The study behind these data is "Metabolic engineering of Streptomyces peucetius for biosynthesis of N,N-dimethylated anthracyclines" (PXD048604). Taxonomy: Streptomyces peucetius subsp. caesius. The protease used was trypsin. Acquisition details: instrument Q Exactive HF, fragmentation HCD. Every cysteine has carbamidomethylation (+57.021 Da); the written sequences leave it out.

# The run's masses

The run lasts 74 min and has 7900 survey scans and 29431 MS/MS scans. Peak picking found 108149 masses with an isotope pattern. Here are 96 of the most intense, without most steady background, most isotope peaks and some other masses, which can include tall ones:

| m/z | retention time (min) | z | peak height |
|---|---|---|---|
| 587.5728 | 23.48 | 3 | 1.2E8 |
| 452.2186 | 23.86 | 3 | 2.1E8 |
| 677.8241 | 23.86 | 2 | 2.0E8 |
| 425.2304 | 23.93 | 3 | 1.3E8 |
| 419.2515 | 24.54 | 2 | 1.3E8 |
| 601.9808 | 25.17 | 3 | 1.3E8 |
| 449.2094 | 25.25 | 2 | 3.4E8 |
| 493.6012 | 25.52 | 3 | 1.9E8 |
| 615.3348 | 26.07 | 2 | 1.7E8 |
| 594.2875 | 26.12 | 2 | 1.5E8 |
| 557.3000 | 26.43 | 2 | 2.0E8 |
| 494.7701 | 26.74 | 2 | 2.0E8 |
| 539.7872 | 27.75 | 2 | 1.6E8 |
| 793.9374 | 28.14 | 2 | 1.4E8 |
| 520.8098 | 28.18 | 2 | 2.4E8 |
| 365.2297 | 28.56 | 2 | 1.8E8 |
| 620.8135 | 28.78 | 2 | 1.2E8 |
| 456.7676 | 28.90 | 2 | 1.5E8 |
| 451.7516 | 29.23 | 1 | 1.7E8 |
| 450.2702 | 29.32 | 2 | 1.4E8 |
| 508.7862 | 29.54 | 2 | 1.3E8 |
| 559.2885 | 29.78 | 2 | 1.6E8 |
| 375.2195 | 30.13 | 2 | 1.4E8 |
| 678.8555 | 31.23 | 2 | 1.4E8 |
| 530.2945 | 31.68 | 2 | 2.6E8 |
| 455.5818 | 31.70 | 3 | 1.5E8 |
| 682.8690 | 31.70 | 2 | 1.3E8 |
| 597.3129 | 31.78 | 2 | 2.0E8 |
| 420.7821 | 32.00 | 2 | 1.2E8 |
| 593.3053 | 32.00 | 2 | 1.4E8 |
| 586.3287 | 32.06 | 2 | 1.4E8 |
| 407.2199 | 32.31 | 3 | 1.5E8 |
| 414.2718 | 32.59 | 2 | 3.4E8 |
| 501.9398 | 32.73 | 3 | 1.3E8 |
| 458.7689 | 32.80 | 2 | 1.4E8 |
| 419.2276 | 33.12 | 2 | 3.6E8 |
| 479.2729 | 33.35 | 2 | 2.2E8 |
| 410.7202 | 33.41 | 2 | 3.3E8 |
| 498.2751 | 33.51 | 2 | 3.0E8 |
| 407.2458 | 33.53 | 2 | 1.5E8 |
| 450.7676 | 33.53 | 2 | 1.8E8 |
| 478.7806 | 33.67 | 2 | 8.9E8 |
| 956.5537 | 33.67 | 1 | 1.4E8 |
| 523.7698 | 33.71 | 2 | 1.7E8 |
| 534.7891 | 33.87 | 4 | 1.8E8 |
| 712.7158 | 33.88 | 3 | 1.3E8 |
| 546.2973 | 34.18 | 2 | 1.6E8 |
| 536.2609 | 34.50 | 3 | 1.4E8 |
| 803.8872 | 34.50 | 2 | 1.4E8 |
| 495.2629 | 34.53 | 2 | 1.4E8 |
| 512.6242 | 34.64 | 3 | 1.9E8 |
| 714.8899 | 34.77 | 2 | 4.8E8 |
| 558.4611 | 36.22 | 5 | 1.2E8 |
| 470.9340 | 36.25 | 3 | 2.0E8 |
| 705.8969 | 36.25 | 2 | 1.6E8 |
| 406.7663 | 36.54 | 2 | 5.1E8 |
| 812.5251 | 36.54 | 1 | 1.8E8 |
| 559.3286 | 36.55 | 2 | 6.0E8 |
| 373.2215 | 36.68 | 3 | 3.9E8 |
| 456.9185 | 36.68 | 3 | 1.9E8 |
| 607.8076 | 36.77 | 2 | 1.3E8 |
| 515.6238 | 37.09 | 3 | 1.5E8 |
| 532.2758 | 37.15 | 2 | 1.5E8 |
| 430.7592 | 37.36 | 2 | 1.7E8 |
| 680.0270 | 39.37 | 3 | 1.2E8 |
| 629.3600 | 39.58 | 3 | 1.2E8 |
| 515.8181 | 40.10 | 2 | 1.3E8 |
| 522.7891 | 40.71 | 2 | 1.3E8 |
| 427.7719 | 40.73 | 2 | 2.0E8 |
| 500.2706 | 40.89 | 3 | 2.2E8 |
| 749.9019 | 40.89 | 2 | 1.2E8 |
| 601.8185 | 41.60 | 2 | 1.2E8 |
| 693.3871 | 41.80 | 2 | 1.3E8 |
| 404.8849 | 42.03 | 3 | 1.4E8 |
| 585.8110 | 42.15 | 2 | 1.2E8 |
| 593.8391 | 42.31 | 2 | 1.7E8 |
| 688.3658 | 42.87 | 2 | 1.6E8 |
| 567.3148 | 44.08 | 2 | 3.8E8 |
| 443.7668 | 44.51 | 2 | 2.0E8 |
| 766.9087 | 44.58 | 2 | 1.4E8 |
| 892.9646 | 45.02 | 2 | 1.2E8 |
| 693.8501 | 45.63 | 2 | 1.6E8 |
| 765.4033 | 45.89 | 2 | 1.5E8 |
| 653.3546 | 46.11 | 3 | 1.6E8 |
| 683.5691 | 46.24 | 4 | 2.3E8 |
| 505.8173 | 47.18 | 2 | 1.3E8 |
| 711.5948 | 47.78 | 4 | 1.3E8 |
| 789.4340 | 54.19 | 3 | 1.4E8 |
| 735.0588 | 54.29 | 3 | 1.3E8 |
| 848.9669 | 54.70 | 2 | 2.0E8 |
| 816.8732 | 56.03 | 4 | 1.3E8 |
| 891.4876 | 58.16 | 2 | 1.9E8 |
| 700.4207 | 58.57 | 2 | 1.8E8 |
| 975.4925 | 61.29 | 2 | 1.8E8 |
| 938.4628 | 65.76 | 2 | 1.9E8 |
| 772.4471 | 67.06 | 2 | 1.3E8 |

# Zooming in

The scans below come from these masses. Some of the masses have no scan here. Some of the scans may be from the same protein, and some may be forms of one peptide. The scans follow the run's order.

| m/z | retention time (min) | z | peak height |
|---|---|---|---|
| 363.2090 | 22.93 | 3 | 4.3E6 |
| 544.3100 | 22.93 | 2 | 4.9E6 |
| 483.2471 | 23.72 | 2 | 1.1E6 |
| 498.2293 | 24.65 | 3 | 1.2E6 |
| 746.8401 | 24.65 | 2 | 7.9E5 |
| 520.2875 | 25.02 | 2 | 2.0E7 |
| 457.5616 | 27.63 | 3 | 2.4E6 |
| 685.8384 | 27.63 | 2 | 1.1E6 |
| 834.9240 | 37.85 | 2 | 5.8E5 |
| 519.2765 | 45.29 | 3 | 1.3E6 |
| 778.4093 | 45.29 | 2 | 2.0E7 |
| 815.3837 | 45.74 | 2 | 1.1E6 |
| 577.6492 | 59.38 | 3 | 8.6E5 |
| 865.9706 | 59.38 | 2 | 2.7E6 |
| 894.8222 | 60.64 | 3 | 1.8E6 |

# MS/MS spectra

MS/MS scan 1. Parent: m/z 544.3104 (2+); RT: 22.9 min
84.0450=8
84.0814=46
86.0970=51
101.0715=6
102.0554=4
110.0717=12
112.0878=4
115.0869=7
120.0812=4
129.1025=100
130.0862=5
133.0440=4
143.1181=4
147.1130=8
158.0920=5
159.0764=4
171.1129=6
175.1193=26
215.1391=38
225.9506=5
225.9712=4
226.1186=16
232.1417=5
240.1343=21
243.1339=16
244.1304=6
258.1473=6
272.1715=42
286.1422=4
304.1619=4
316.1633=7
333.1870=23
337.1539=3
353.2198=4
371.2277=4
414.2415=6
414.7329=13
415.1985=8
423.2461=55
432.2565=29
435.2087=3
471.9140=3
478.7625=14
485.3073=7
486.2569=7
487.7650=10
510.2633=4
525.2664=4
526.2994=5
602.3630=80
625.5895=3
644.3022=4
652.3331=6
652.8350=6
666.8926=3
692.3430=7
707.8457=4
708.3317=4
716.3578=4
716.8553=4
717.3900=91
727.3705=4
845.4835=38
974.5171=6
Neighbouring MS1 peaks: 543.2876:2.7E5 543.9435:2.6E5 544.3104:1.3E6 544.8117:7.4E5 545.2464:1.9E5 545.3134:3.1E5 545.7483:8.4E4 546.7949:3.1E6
Assignments: 175.1193: y1 | 232.1417: y2 | 333.1870: y3 | 432.2565: y4 | 602.3630: y6 | 717.3900: y7 | 845.4835: y8 | 423.2461: y8++ | 974.5171: y9 | 487.7650: y9++ | 243.1339: b2 | 371.2277: b3 | 486.2569: b4 | 158.0920: y1-NH3 | 316.1633: y3-NH3 | 414.2415: y4-H2O | 414.7329: y8-NH3++ | 478.7625: y9-H2O++ | 353.2198: b3-H2O | 525.2664: b5-H2O | 215.1391: a2 | 143.1181: int. GL-CO | 159.0764: int. TG | 171.1129: int. GL | 240.1343: int. EK-H2O | 244.1304: int. KD | 258.1473: int. EK | 286.1422: int. DGL | 84.0450: imm E-H2O | 84.0814: imm K-NH3 | 86.0970: imm L/I | 102.0554: imm E | 112.0878: imm R-NH3
Peptide call: LEKDGLVTGR (0.99)

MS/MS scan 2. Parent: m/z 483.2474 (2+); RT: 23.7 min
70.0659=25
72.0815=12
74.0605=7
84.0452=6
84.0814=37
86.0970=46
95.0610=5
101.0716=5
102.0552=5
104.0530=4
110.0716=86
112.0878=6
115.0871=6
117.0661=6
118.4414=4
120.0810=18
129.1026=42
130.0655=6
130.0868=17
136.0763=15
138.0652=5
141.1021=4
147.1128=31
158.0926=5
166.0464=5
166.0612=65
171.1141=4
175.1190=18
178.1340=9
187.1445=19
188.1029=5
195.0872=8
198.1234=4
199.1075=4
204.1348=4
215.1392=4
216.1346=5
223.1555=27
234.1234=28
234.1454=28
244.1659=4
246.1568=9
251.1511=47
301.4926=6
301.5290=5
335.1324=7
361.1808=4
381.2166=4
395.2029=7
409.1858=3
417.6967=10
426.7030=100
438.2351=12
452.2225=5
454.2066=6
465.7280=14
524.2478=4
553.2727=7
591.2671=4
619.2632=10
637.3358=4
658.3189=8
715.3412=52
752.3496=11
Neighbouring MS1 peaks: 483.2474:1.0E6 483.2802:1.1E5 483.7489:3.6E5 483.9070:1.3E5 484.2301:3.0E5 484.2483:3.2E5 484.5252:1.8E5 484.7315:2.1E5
Assignments: 147.1128: y1 | 234.1454: y2 | 381.2166: y3 | 438.2351: y4 | 658.3189: y6 | 715.3412: y7 | 426.7030: y8++ | 251.1511: b2 | 129.1026: y1-H2O | 130.0868: y1-NH3 | 216.1346: y2-H2O | 417.6967: y8-H2O++ | 223.1555: a2 | 195.0872: int. HG | 335.1324: int. GGYG | 84.0814: imm K-NH3 | 86.0970: imm L/I | 110.0716: imm H | 120.0810: imm F | 136.0763: imm Y
Peptide call: IHGGYGFSK (0.99)

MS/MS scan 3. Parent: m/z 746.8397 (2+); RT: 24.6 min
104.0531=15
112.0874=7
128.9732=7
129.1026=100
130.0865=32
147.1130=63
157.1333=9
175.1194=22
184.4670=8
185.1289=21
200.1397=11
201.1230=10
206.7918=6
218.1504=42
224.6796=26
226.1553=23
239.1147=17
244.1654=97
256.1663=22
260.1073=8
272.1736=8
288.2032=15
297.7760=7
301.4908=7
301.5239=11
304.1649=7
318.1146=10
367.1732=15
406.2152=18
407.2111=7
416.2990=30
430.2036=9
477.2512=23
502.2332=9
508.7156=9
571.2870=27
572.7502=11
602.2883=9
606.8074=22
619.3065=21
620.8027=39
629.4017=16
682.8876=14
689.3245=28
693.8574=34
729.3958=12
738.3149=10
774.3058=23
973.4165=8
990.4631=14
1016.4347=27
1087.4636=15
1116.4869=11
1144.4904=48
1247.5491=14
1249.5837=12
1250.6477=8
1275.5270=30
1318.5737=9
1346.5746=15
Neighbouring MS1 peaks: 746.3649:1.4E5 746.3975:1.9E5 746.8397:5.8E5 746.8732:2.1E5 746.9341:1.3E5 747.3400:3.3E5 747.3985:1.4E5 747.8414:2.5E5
Assignments: 147.1130: y1 | 218.1504: y2 | 406.2152: y4 | 477.2512: y5 | 689.3245: y13++ | 774.3058: b7 | 1016.4347: b9 | 508.7156: b9++ | 1087.4636: b10 | 1144.4904: b11 | 572.7502: b11++ | 1275.5270: b12 | 1346.5746: b13 | 129.1026: y1-H2O | 130.0865: y1-NH3 | 200.1397: y2-H2O | 201.1230: y2-NH3 | 1318.5737: a13 | 738.3149: p-NH3++ | 260.1073: int. AGM | 430.2036: int. SGER | 104.0531: imm M | 112.0874: imm R-NH3
Peptide call: DSGERNDLEAGMAK (0.99)

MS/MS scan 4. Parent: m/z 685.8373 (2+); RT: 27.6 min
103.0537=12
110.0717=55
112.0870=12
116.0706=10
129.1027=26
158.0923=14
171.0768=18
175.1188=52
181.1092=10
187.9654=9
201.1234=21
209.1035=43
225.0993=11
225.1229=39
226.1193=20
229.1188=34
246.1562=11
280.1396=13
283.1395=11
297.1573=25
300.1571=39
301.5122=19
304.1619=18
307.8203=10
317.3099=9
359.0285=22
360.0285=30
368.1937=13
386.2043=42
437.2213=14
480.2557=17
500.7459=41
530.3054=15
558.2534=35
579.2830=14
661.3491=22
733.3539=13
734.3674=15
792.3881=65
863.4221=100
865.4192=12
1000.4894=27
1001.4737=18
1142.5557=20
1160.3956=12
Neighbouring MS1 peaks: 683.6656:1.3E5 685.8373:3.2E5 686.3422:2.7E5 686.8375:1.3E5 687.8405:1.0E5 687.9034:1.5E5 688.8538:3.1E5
Assignments: 175.1188: y1 | 246.1562: y2 | 530.3054: y5 | 661.3491: y6 | 792.3881: y7 | 863.4221: y8 | 1000.4894: y9 | 500.7459: y9++ | 1142.5557: y11 | 229.1188: b2 | 300.1571: b3 | 579.2830: b6 | 158.0923: y1-NH3 | 201.1234: a2 | 181.1092: int. AH-CO | 209.1035: int. AH | 280.1396: int. AAH | 110.0717: imm H | 112.0870: imm R-NH3
Peptide call: VEAAHAMMVNAAR (0.99)

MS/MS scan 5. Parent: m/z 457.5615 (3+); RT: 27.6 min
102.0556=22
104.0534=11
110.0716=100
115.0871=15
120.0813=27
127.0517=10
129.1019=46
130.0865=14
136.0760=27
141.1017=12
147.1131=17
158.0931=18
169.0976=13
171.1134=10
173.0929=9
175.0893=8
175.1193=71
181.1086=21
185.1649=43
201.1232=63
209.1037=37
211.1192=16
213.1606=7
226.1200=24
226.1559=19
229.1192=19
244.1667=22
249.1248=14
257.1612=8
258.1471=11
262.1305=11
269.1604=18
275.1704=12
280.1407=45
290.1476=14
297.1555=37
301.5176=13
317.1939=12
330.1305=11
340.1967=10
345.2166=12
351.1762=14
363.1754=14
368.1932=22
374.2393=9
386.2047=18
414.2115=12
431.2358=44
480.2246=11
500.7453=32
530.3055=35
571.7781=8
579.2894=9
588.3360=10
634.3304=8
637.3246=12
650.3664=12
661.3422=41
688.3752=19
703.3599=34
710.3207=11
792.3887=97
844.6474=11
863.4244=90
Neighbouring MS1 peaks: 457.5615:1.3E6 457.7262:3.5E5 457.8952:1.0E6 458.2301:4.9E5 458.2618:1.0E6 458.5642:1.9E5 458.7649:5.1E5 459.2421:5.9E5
Same neutral mass as scan 4, in a different charge state and at about the same time. Recurring here: that scan's b2, b6, y1, y5, y6, y7, y8 and y9++.
Assignments: 175.1193: y1 | 317.1939: y3 | 431.2358: y4 | 530.3055: y5 | 661.3422: y6 | 792.3887: y7 | 863.4244: y8 | 500.7453: y9++ | 571.7781: y11++ | 229.1192: b2 | 579.2894: b6 | 290.1476: b6++ | 710.3207: b7 | 158.0931: y1-NH3 | 414.2115: y4-NH3 | 201.1232: a2 | 181.1086: int. AH-CO | 209.1037: int. AH | 280.1407: int. AAH | 351.1762: int. AAHA | 102.0556: imm E | 104.0534: imm M | 110.0716: imm H
Peptide call: VEAAHAMMVNAAR (0.99)

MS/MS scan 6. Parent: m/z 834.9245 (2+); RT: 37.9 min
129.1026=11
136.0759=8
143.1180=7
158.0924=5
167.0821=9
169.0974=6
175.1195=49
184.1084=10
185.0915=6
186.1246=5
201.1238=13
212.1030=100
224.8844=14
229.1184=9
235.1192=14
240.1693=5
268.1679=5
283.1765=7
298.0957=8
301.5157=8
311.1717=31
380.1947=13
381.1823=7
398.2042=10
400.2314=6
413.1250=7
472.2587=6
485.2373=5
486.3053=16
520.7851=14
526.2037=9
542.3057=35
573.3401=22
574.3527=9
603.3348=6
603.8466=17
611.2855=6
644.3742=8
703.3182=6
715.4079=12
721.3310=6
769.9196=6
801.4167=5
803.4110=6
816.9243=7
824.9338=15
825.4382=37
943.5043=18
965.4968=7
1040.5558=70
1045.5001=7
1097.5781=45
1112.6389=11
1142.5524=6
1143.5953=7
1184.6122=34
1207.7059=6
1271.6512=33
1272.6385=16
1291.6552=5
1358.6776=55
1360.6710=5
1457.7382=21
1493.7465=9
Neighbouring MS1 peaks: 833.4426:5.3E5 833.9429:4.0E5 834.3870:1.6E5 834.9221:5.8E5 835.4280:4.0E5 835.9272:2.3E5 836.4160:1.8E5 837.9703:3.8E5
Assignments: 175.1195: y1 | 486.3053: y4 | 573.3401: y5 | 644.3742: y6 | 715.4079: y7 | 943.5043: y9 | 472.2587: y9++ | 1040.5558: y10 | 520.7851: y10++ | 1097.5781: y11 | 1184.6122: y12 | 1271.6512: y13 | 1358.6776: y14 | 1457.7382: y15 | 212.1030: b2 | 311.1717: b3 | 398.2042: b4 | 485.2373: b5 | 158.0924: y1-NH3 | 380.1947: b4-H2O | 381.1823: b4-NH3 | 611.2855: b7-H2O | 184.1084: a2 | 283.1765: a3 | 167.0821: int. SP-H2O | 185.0915: int. SP
Peptide call: PNVSSSGPPMAASPLTR (0.99)

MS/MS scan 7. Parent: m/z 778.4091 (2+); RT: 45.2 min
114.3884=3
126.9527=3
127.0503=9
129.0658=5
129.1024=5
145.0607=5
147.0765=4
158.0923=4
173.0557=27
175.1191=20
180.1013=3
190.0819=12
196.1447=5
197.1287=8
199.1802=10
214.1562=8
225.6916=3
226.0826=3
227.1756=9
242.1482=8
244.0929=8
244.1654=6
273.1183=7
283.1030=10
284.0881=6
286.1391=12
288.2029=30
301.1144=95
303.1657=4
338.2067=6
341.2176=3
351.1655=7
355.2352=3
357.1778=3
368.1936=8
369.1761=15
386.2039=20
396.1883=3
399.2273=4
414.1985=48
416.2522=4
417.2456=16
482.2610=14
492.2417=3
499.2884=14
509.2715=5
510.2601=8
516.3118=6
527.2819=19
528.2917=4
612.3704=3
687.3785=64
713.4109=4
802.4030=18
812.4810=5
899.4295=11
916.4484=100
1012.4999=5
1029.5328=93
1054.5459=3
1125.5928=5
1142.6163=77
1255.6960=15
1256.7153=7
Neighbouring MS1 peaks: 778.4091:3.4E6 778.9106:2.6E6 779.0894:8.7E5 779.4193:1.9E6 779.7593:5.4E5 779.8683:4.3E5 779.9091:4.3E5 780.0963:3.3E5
Assignments: 175.1191: y1 | 288.2029: y2 | 417.2456: y3 | 516.3118: y4 | 687.3785: y6 | 802.4030: y7 | 916.4484: y8 | 1029.5328: y9 | 1142.6163: y10 | 1255.6960: y11 | 173.0557: b2 | 301.1144: b3 | 414.1985: b4 | 527.2819: b5 | 158.0923: y1-NH3 | 499.2884: y4-NH3 | 899.4295: y8-NH3 | 1012.4999: y9-NH3 | 1125.5928: y10-NH3 | 283.1030: b3-H2O | 284.0881: b3-NH3 | 396.1883: b4-H2O | 509.2715: b5-H2O | 510.2601: b5-NH3 | 145.0607: a2 | 273.1183: a3 | 386.2039: a4 | 199.1802: int. IL-CO | 214.1562: int. QI-CO | 227.1756: int. IL | 242.1482: int. QI | 244.0929: int. DQ | 341.2176: int. LIN | 355.2352: int. QIL | 357.1778: int. DQI
Peptide call: GDQILINDGNVELR (0.99)

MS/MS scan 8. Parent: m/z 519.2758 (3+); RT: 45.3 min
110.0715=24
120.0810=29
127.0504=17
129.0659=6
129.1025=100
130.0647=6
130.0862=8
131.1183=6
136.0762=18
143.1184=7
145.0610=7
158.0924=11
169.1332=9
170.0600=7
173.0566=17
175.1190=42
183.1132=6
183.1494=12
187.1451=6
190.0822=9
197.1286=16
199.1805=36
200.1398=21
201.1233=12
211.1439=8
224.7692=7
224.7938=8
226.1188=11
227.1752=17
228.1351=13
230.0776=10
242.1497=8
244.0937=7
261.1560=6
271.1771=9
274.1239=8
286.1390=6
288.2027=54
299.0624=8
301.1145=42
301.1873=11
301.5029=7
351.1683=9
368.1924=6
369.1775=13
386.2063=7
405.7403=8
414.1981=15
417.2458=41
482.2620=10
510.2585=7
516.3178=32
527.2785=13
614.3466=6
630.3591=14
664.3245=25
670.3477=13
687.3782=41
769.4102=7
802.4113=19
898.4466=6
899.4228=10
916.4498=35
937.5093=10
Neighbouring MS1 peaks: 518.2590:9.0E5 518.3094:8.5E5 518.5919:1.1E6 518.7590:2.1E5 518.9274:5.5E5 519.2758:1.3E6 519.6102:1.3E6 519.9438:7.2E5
The same neutral mass as scan 7, at another charge and at about the same time. The peaks in common include that scan's b5, y1, y2, y3, y4, y6, y7 and y8.
Assignments: 175.1190: y1 | 288.2027: y2 | 417.2458: y3 | 516.3178: y4 | 630.3591: y5 | 687.3782: y6 | 802.4113: y7 | 916.4498: y8 | 173.0566: b2 | 301.1145: b3 | 414.1981: b4 | 527.2785: b5 | 158.0924: y1-NH3 | 271.1771: y2-NH3 | 670.3477: y6-NH3 | 898.4466: y8-H2O | 899.4228: y8-NH3 | 510.2585: b5-NH3 | 145.0610: a2 | 386.2063: a4 | 199.1805: int. IL-CO | 200.1398: int. IN-CO | 227.1752: int. IL | 228.1351: int. IN | 230.0776: int. ND | 242.1497: int. QI | 244.0937: int. DQ
Peptide call: GDQILINDGNVELR (0.99)

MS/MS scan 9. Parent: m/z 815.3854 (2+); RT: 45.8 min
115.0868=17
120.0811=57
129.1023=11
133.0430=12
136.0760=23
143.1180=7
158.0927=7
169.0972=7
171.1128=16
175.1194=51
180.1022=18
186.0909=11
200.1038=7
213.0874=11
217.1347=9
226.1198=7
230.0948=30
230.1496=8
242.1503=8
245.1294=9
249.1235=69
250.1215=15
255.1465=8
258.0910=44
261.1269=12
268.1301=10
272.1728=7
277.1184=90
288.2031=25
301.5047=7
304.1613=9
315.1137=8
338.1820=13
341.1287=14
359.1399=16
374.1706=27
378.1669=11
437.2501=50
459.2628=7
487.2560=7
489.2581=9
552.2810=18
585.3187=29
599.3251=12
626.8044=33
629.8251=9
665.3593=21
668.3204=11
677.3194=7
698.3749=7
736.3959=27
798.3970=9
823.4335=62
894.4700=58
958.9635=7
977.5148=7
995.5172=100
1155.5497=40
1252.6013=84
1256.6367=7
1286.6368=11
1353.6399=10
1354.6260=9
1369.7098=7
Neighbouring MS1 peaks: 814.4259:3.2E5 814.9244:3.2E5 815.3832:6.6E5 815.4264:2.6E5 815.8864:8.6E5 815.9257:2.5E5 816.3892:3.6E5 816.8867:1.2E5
Assignments: 175.1194: y1 | 338.1820: y2 | 437.2501: y3 | 552.2810: y4 | 665.3593: y5 | 736.3959: y6 | 823.4335: y7 | 894.4700: y8 | 995.5172: y9 | 1155.5497: y10 | 1252.6013: y11 | 626.8044: y11++ | 1353.6399: y12 | 277.1184: b2 | 378.1669: b3 | 158.0927: y1-NH3 | 977.5148: y9-H2O | 489.2581: y9-H2O++ | 668.3204: y12-H2O++ | 249.1235: a2 | 230.0948: int. PC-CO | 258.0910: int. PC | 341.1287: int. TPC-H2O | 359.1399: int. TPC | 120.0811: imm F | 133.0430: imm C(cam) | 136.0760: imm Y
Peptide call: FETPCTASALDVYR (0.99)

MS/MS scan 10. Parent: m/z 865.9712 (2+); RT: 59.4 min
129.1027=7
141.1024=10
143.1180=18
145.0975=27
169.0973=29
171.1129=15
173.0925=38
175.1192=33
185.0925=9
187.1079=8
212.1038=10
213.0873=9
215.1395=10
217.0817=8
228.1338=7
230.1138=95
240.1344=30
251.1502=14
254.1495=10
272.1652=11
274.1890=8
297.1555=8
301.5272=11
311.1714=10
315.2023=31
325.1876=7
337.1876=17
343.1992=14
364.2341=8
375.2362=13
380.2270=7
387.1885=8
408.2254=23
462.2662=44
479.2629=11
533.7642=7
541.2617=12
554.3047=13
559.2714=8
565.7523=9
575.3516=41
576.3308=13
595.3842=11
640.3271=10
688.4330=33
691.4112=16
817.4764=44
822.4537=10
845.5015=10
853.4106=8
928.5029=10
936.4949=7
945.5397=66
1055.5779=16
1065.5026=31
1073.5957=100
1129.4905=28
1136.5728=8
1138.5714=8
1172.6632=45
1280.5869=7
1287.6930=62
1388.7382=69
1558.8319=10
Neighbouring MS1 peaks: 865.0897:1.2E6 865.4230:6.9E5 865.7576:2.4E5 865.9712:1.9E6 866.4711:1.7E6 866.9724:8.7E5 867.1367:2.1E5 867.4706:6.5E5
Assignments: 175.1192: y1 | 274.1890: y2 | 375.2362: y3 | 462.2662: y4 | 575.3516: y5 | 688.4330: y6 | 817.4764: y7 | 945.5397: y8 | 1073.5957: y9 | 1172.6632: y10 | 1287.6930: y11 | 1388.7382: y12 | 1558.8319: y14 | 173.0925: b2 | 230.1138: b3 | 343.1992: b4 | 559.2714: b6 | 928.5029: y8-NH3 | 1055.5779: y9-H2O | 212.1038: b3-H2O | 325.1876: b4-H2O | 541.2617: b6-H2O | 640.3271: b7-H2O | 1138.5714: b11-H2O | 145.0975: a2 | 315.2023: a4 | 143.1180: int. GL-CO | 171.1129: int. GL | 215.1395: int. LT | 217.0817: int. TD | 228.1338: int. VQ | 387.1885: int. GLTD
Peptide call: TAGLTDVQQEILSTVR (0.99)
Likely also present: LHILDVMNEAIDVPDEM[Oxidation]SPNAPR [z=3] - 251.1502: b2 | 364.2341: b3 | 554.3047: y5 | 691.4112: b6 | 822.4537: b7 | 936.4949: b8 | 1129.4905: y10 | 1136.5728: b10

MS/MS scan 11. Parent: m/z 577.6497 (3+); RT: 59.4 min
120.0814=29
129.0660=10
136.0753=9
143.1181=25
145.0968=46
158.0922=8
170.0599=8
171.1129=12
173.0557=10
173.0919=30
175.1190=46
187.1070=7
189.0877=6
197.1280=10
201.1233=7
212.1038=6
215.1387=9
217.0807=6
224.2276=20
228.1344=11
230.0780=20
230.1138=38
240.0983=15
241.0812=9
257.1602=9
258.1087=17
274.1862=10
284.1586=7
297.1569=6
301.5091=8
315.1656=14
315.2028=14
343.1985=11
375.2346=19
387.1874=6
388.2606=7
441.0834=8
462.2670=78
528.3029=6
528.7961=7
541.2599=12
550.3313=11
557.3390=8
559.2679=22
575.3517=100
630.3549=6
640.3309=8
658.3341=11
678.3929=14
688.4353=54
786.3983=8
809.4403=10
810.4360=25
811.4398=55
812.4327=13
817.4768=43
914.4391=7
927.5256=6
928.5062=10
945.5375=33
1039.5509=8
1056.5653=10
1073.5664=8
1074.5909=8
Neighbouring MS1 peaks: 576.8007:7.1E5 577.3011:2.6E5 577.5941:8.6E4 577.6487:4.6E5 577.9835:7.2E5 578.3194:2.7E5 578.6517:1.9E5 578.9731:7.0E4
Same neutral mass as scan 10, at another charge and at about the same time. Shared peaks include that scan's y1, y2, y3, y4, y5, y6, y7 and y8.
Assignments: 175.1190: y1 | 274.1862: y2 | 375.2346: y3 | 462.2670: y4 | 575.3517: y5 | 688.4353: y6 | 817.4768: y7 | 945.5375: y8 | 173.0919: b2 | 230.1138: b3 | 343.1985: b4 | 559.2679: b6 | 658.3341: b7 | 786.3983: b8 | 158.0922: y1-NH3 | 257.1602: y2-NH3 | 557.3390: y5-H2O | 927.5256: y8-H2O | 928.5062: y8-NH3 | 1056.5653: y9-NH3 | 212.1038: b3-H2O | 541.2599: b6-H2O | 640.3309: b7-H2O | 145.0968: a2 | 315.2028: a4 | 129.0660: int. AG | 143.1181: int. GL-CO | 171.1129: int. GL | 189.0877: int. ST | 197.1280: int. LT-H2O | 201.1233: int. LS | 215.1387: int. LT | 217.0807: int. TD | 228.1344: int. VQ | 240.0983: int. QE-H2O | 258.1087: int. QE | 387.1874: int. GLTD
Peptide call: TAGLTDVQQEILSTVR (0.99)

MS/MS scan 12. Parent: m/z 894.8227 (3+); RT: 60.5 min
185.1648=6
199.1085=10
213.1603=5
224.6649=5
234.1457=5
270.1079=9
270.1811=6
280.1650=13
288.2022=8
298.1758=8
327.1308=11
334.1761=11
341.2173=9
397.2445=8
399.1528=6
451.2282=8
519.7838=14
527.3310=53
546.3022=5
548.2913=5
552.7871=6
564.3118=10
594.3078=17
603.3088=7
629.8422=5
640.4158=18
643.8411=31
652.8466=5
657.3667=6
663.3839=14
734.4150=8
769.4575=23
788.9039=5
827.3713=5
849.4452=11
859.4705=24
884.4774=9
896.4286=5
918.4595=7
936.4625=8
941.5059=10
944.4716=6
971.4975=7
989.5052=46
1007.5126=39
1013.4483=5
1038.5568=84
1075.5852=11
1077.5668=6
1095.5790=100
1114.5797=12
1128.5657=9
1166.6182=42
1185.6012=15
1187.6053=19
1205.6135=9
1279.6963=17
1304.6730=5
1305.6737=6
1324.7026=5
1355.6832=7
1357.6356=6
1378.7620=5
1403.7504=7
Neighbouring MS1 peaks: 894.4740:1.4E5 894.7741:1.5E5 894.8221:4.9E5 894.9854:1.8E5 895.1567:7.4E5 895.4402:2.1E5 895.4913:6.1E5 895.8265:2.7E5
Assignments: 288.2022: y2 | 527.3310: y5 | 640.4158: y6 | 769.4575: y7 | 884.4774: y8 | 941.5059: y9 | 1038.5568: y10 | 519.7838: y10++ | 1095.5790: y11 | 548.2913: y11++ | 1166.6182: y12 | 1279.6963: y13 | 1378.7620: y14 | 451.2282: b4 | 564.3118: b5 | 663.3839: b6 | 734.4150: b7 | 849.4452: b8 | 936.4625: b9 | 1007.5126: b10 | 552.7871: b11++ | 1205.6135: b12 | 603.3088: b12++ | 1304.6730: b13 | 652.8466: b13++ | 1403.7504: b14 | 1077.5668: y11-H2O | 546.3022: b5-H2O | 918.4595: b9-H2O | 989.5052: b10-H2O | 1187.6053: b12-H2O | 594.3078: b12-H2O++ | 643.8411: b13-H2O++ | 185.1648: int. IV-CO | 199.1085: int. PT | 213.1603: int. IV | 270.1079: int. PGD | 280.1650: int. PTV-H2O | 298.1758: int. PTV | 327.1308: int. GPGD | 341.2173: int. VLAG | 397.2445: int. PTVV | 399.1528: int. PGDE | 1305.6737: b13 13C
Peptide call: ELAHIVADSAPTVVLAGPGDELPAALR (0.99)

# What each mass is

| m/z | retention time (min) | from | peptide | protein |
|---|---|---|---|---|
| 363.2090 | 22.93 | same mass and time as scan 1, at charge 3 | LEKDGLVTGR | - |
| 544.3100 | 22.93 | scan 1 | LEKDGLVTGR | - |
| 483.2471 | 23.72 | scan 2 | IHGGYGFSK | Acyl-CoA dehydrogenase family protein (A0ABY6IES5) |
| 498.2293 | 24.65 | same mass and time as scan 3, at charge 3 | DSGERNDLEAGMAK | Acyl-CoA dehydrogenase family protein (A0ABY6IES5) |
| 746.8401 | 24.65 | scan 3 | DSGERNDLEAGMAK | Acyl-CoA dehydrogenase family protein (A0ABY6IES5) |
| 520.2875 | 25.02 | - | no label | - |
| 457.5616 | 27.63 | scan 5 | VEAAHAMMVNAAR | Acyl-CoA dehydrogenase family protein (A0ABY6IES5) |
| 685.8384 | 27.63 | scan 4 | VEAAHAMMVNAAR | Acyl-CoA dehydrogenase family protein (A0ABY6IES5) |
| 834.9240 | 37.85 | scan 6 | PNVSSSGPPMAASPLTR | - |
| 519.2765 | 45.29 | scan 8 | GDQILINDGNVELR | - |
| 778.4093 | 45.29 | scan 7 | GDQILINDGNVELR | - |
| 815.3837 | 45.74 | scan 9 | FETPCTASALDVYR | - |
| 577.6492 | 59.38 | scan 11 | TAGLTDVQQEILSTVR | Acyl-CoA dehydrogenase family protein (A0ABY6IES5) |
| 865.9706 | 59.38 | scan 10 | TAGLTDVQQEILSTVR | Acyl-CoA dehydrogenase family protein (A0ABY6IES5) |
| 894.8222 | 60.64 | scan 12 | ELAHIVADSAPTVVLAGPGDELPAALR | - |

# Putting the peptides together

- Scans 2, 3, 4, 5, 10 and 11: 4 peptides of Acyl-CoA dehydrogenase family protein (OGH68_31125, A0ABY6IES5). These scans cover residues 7-22, 308-320, 323-336 and 353-361 of its 401 residues.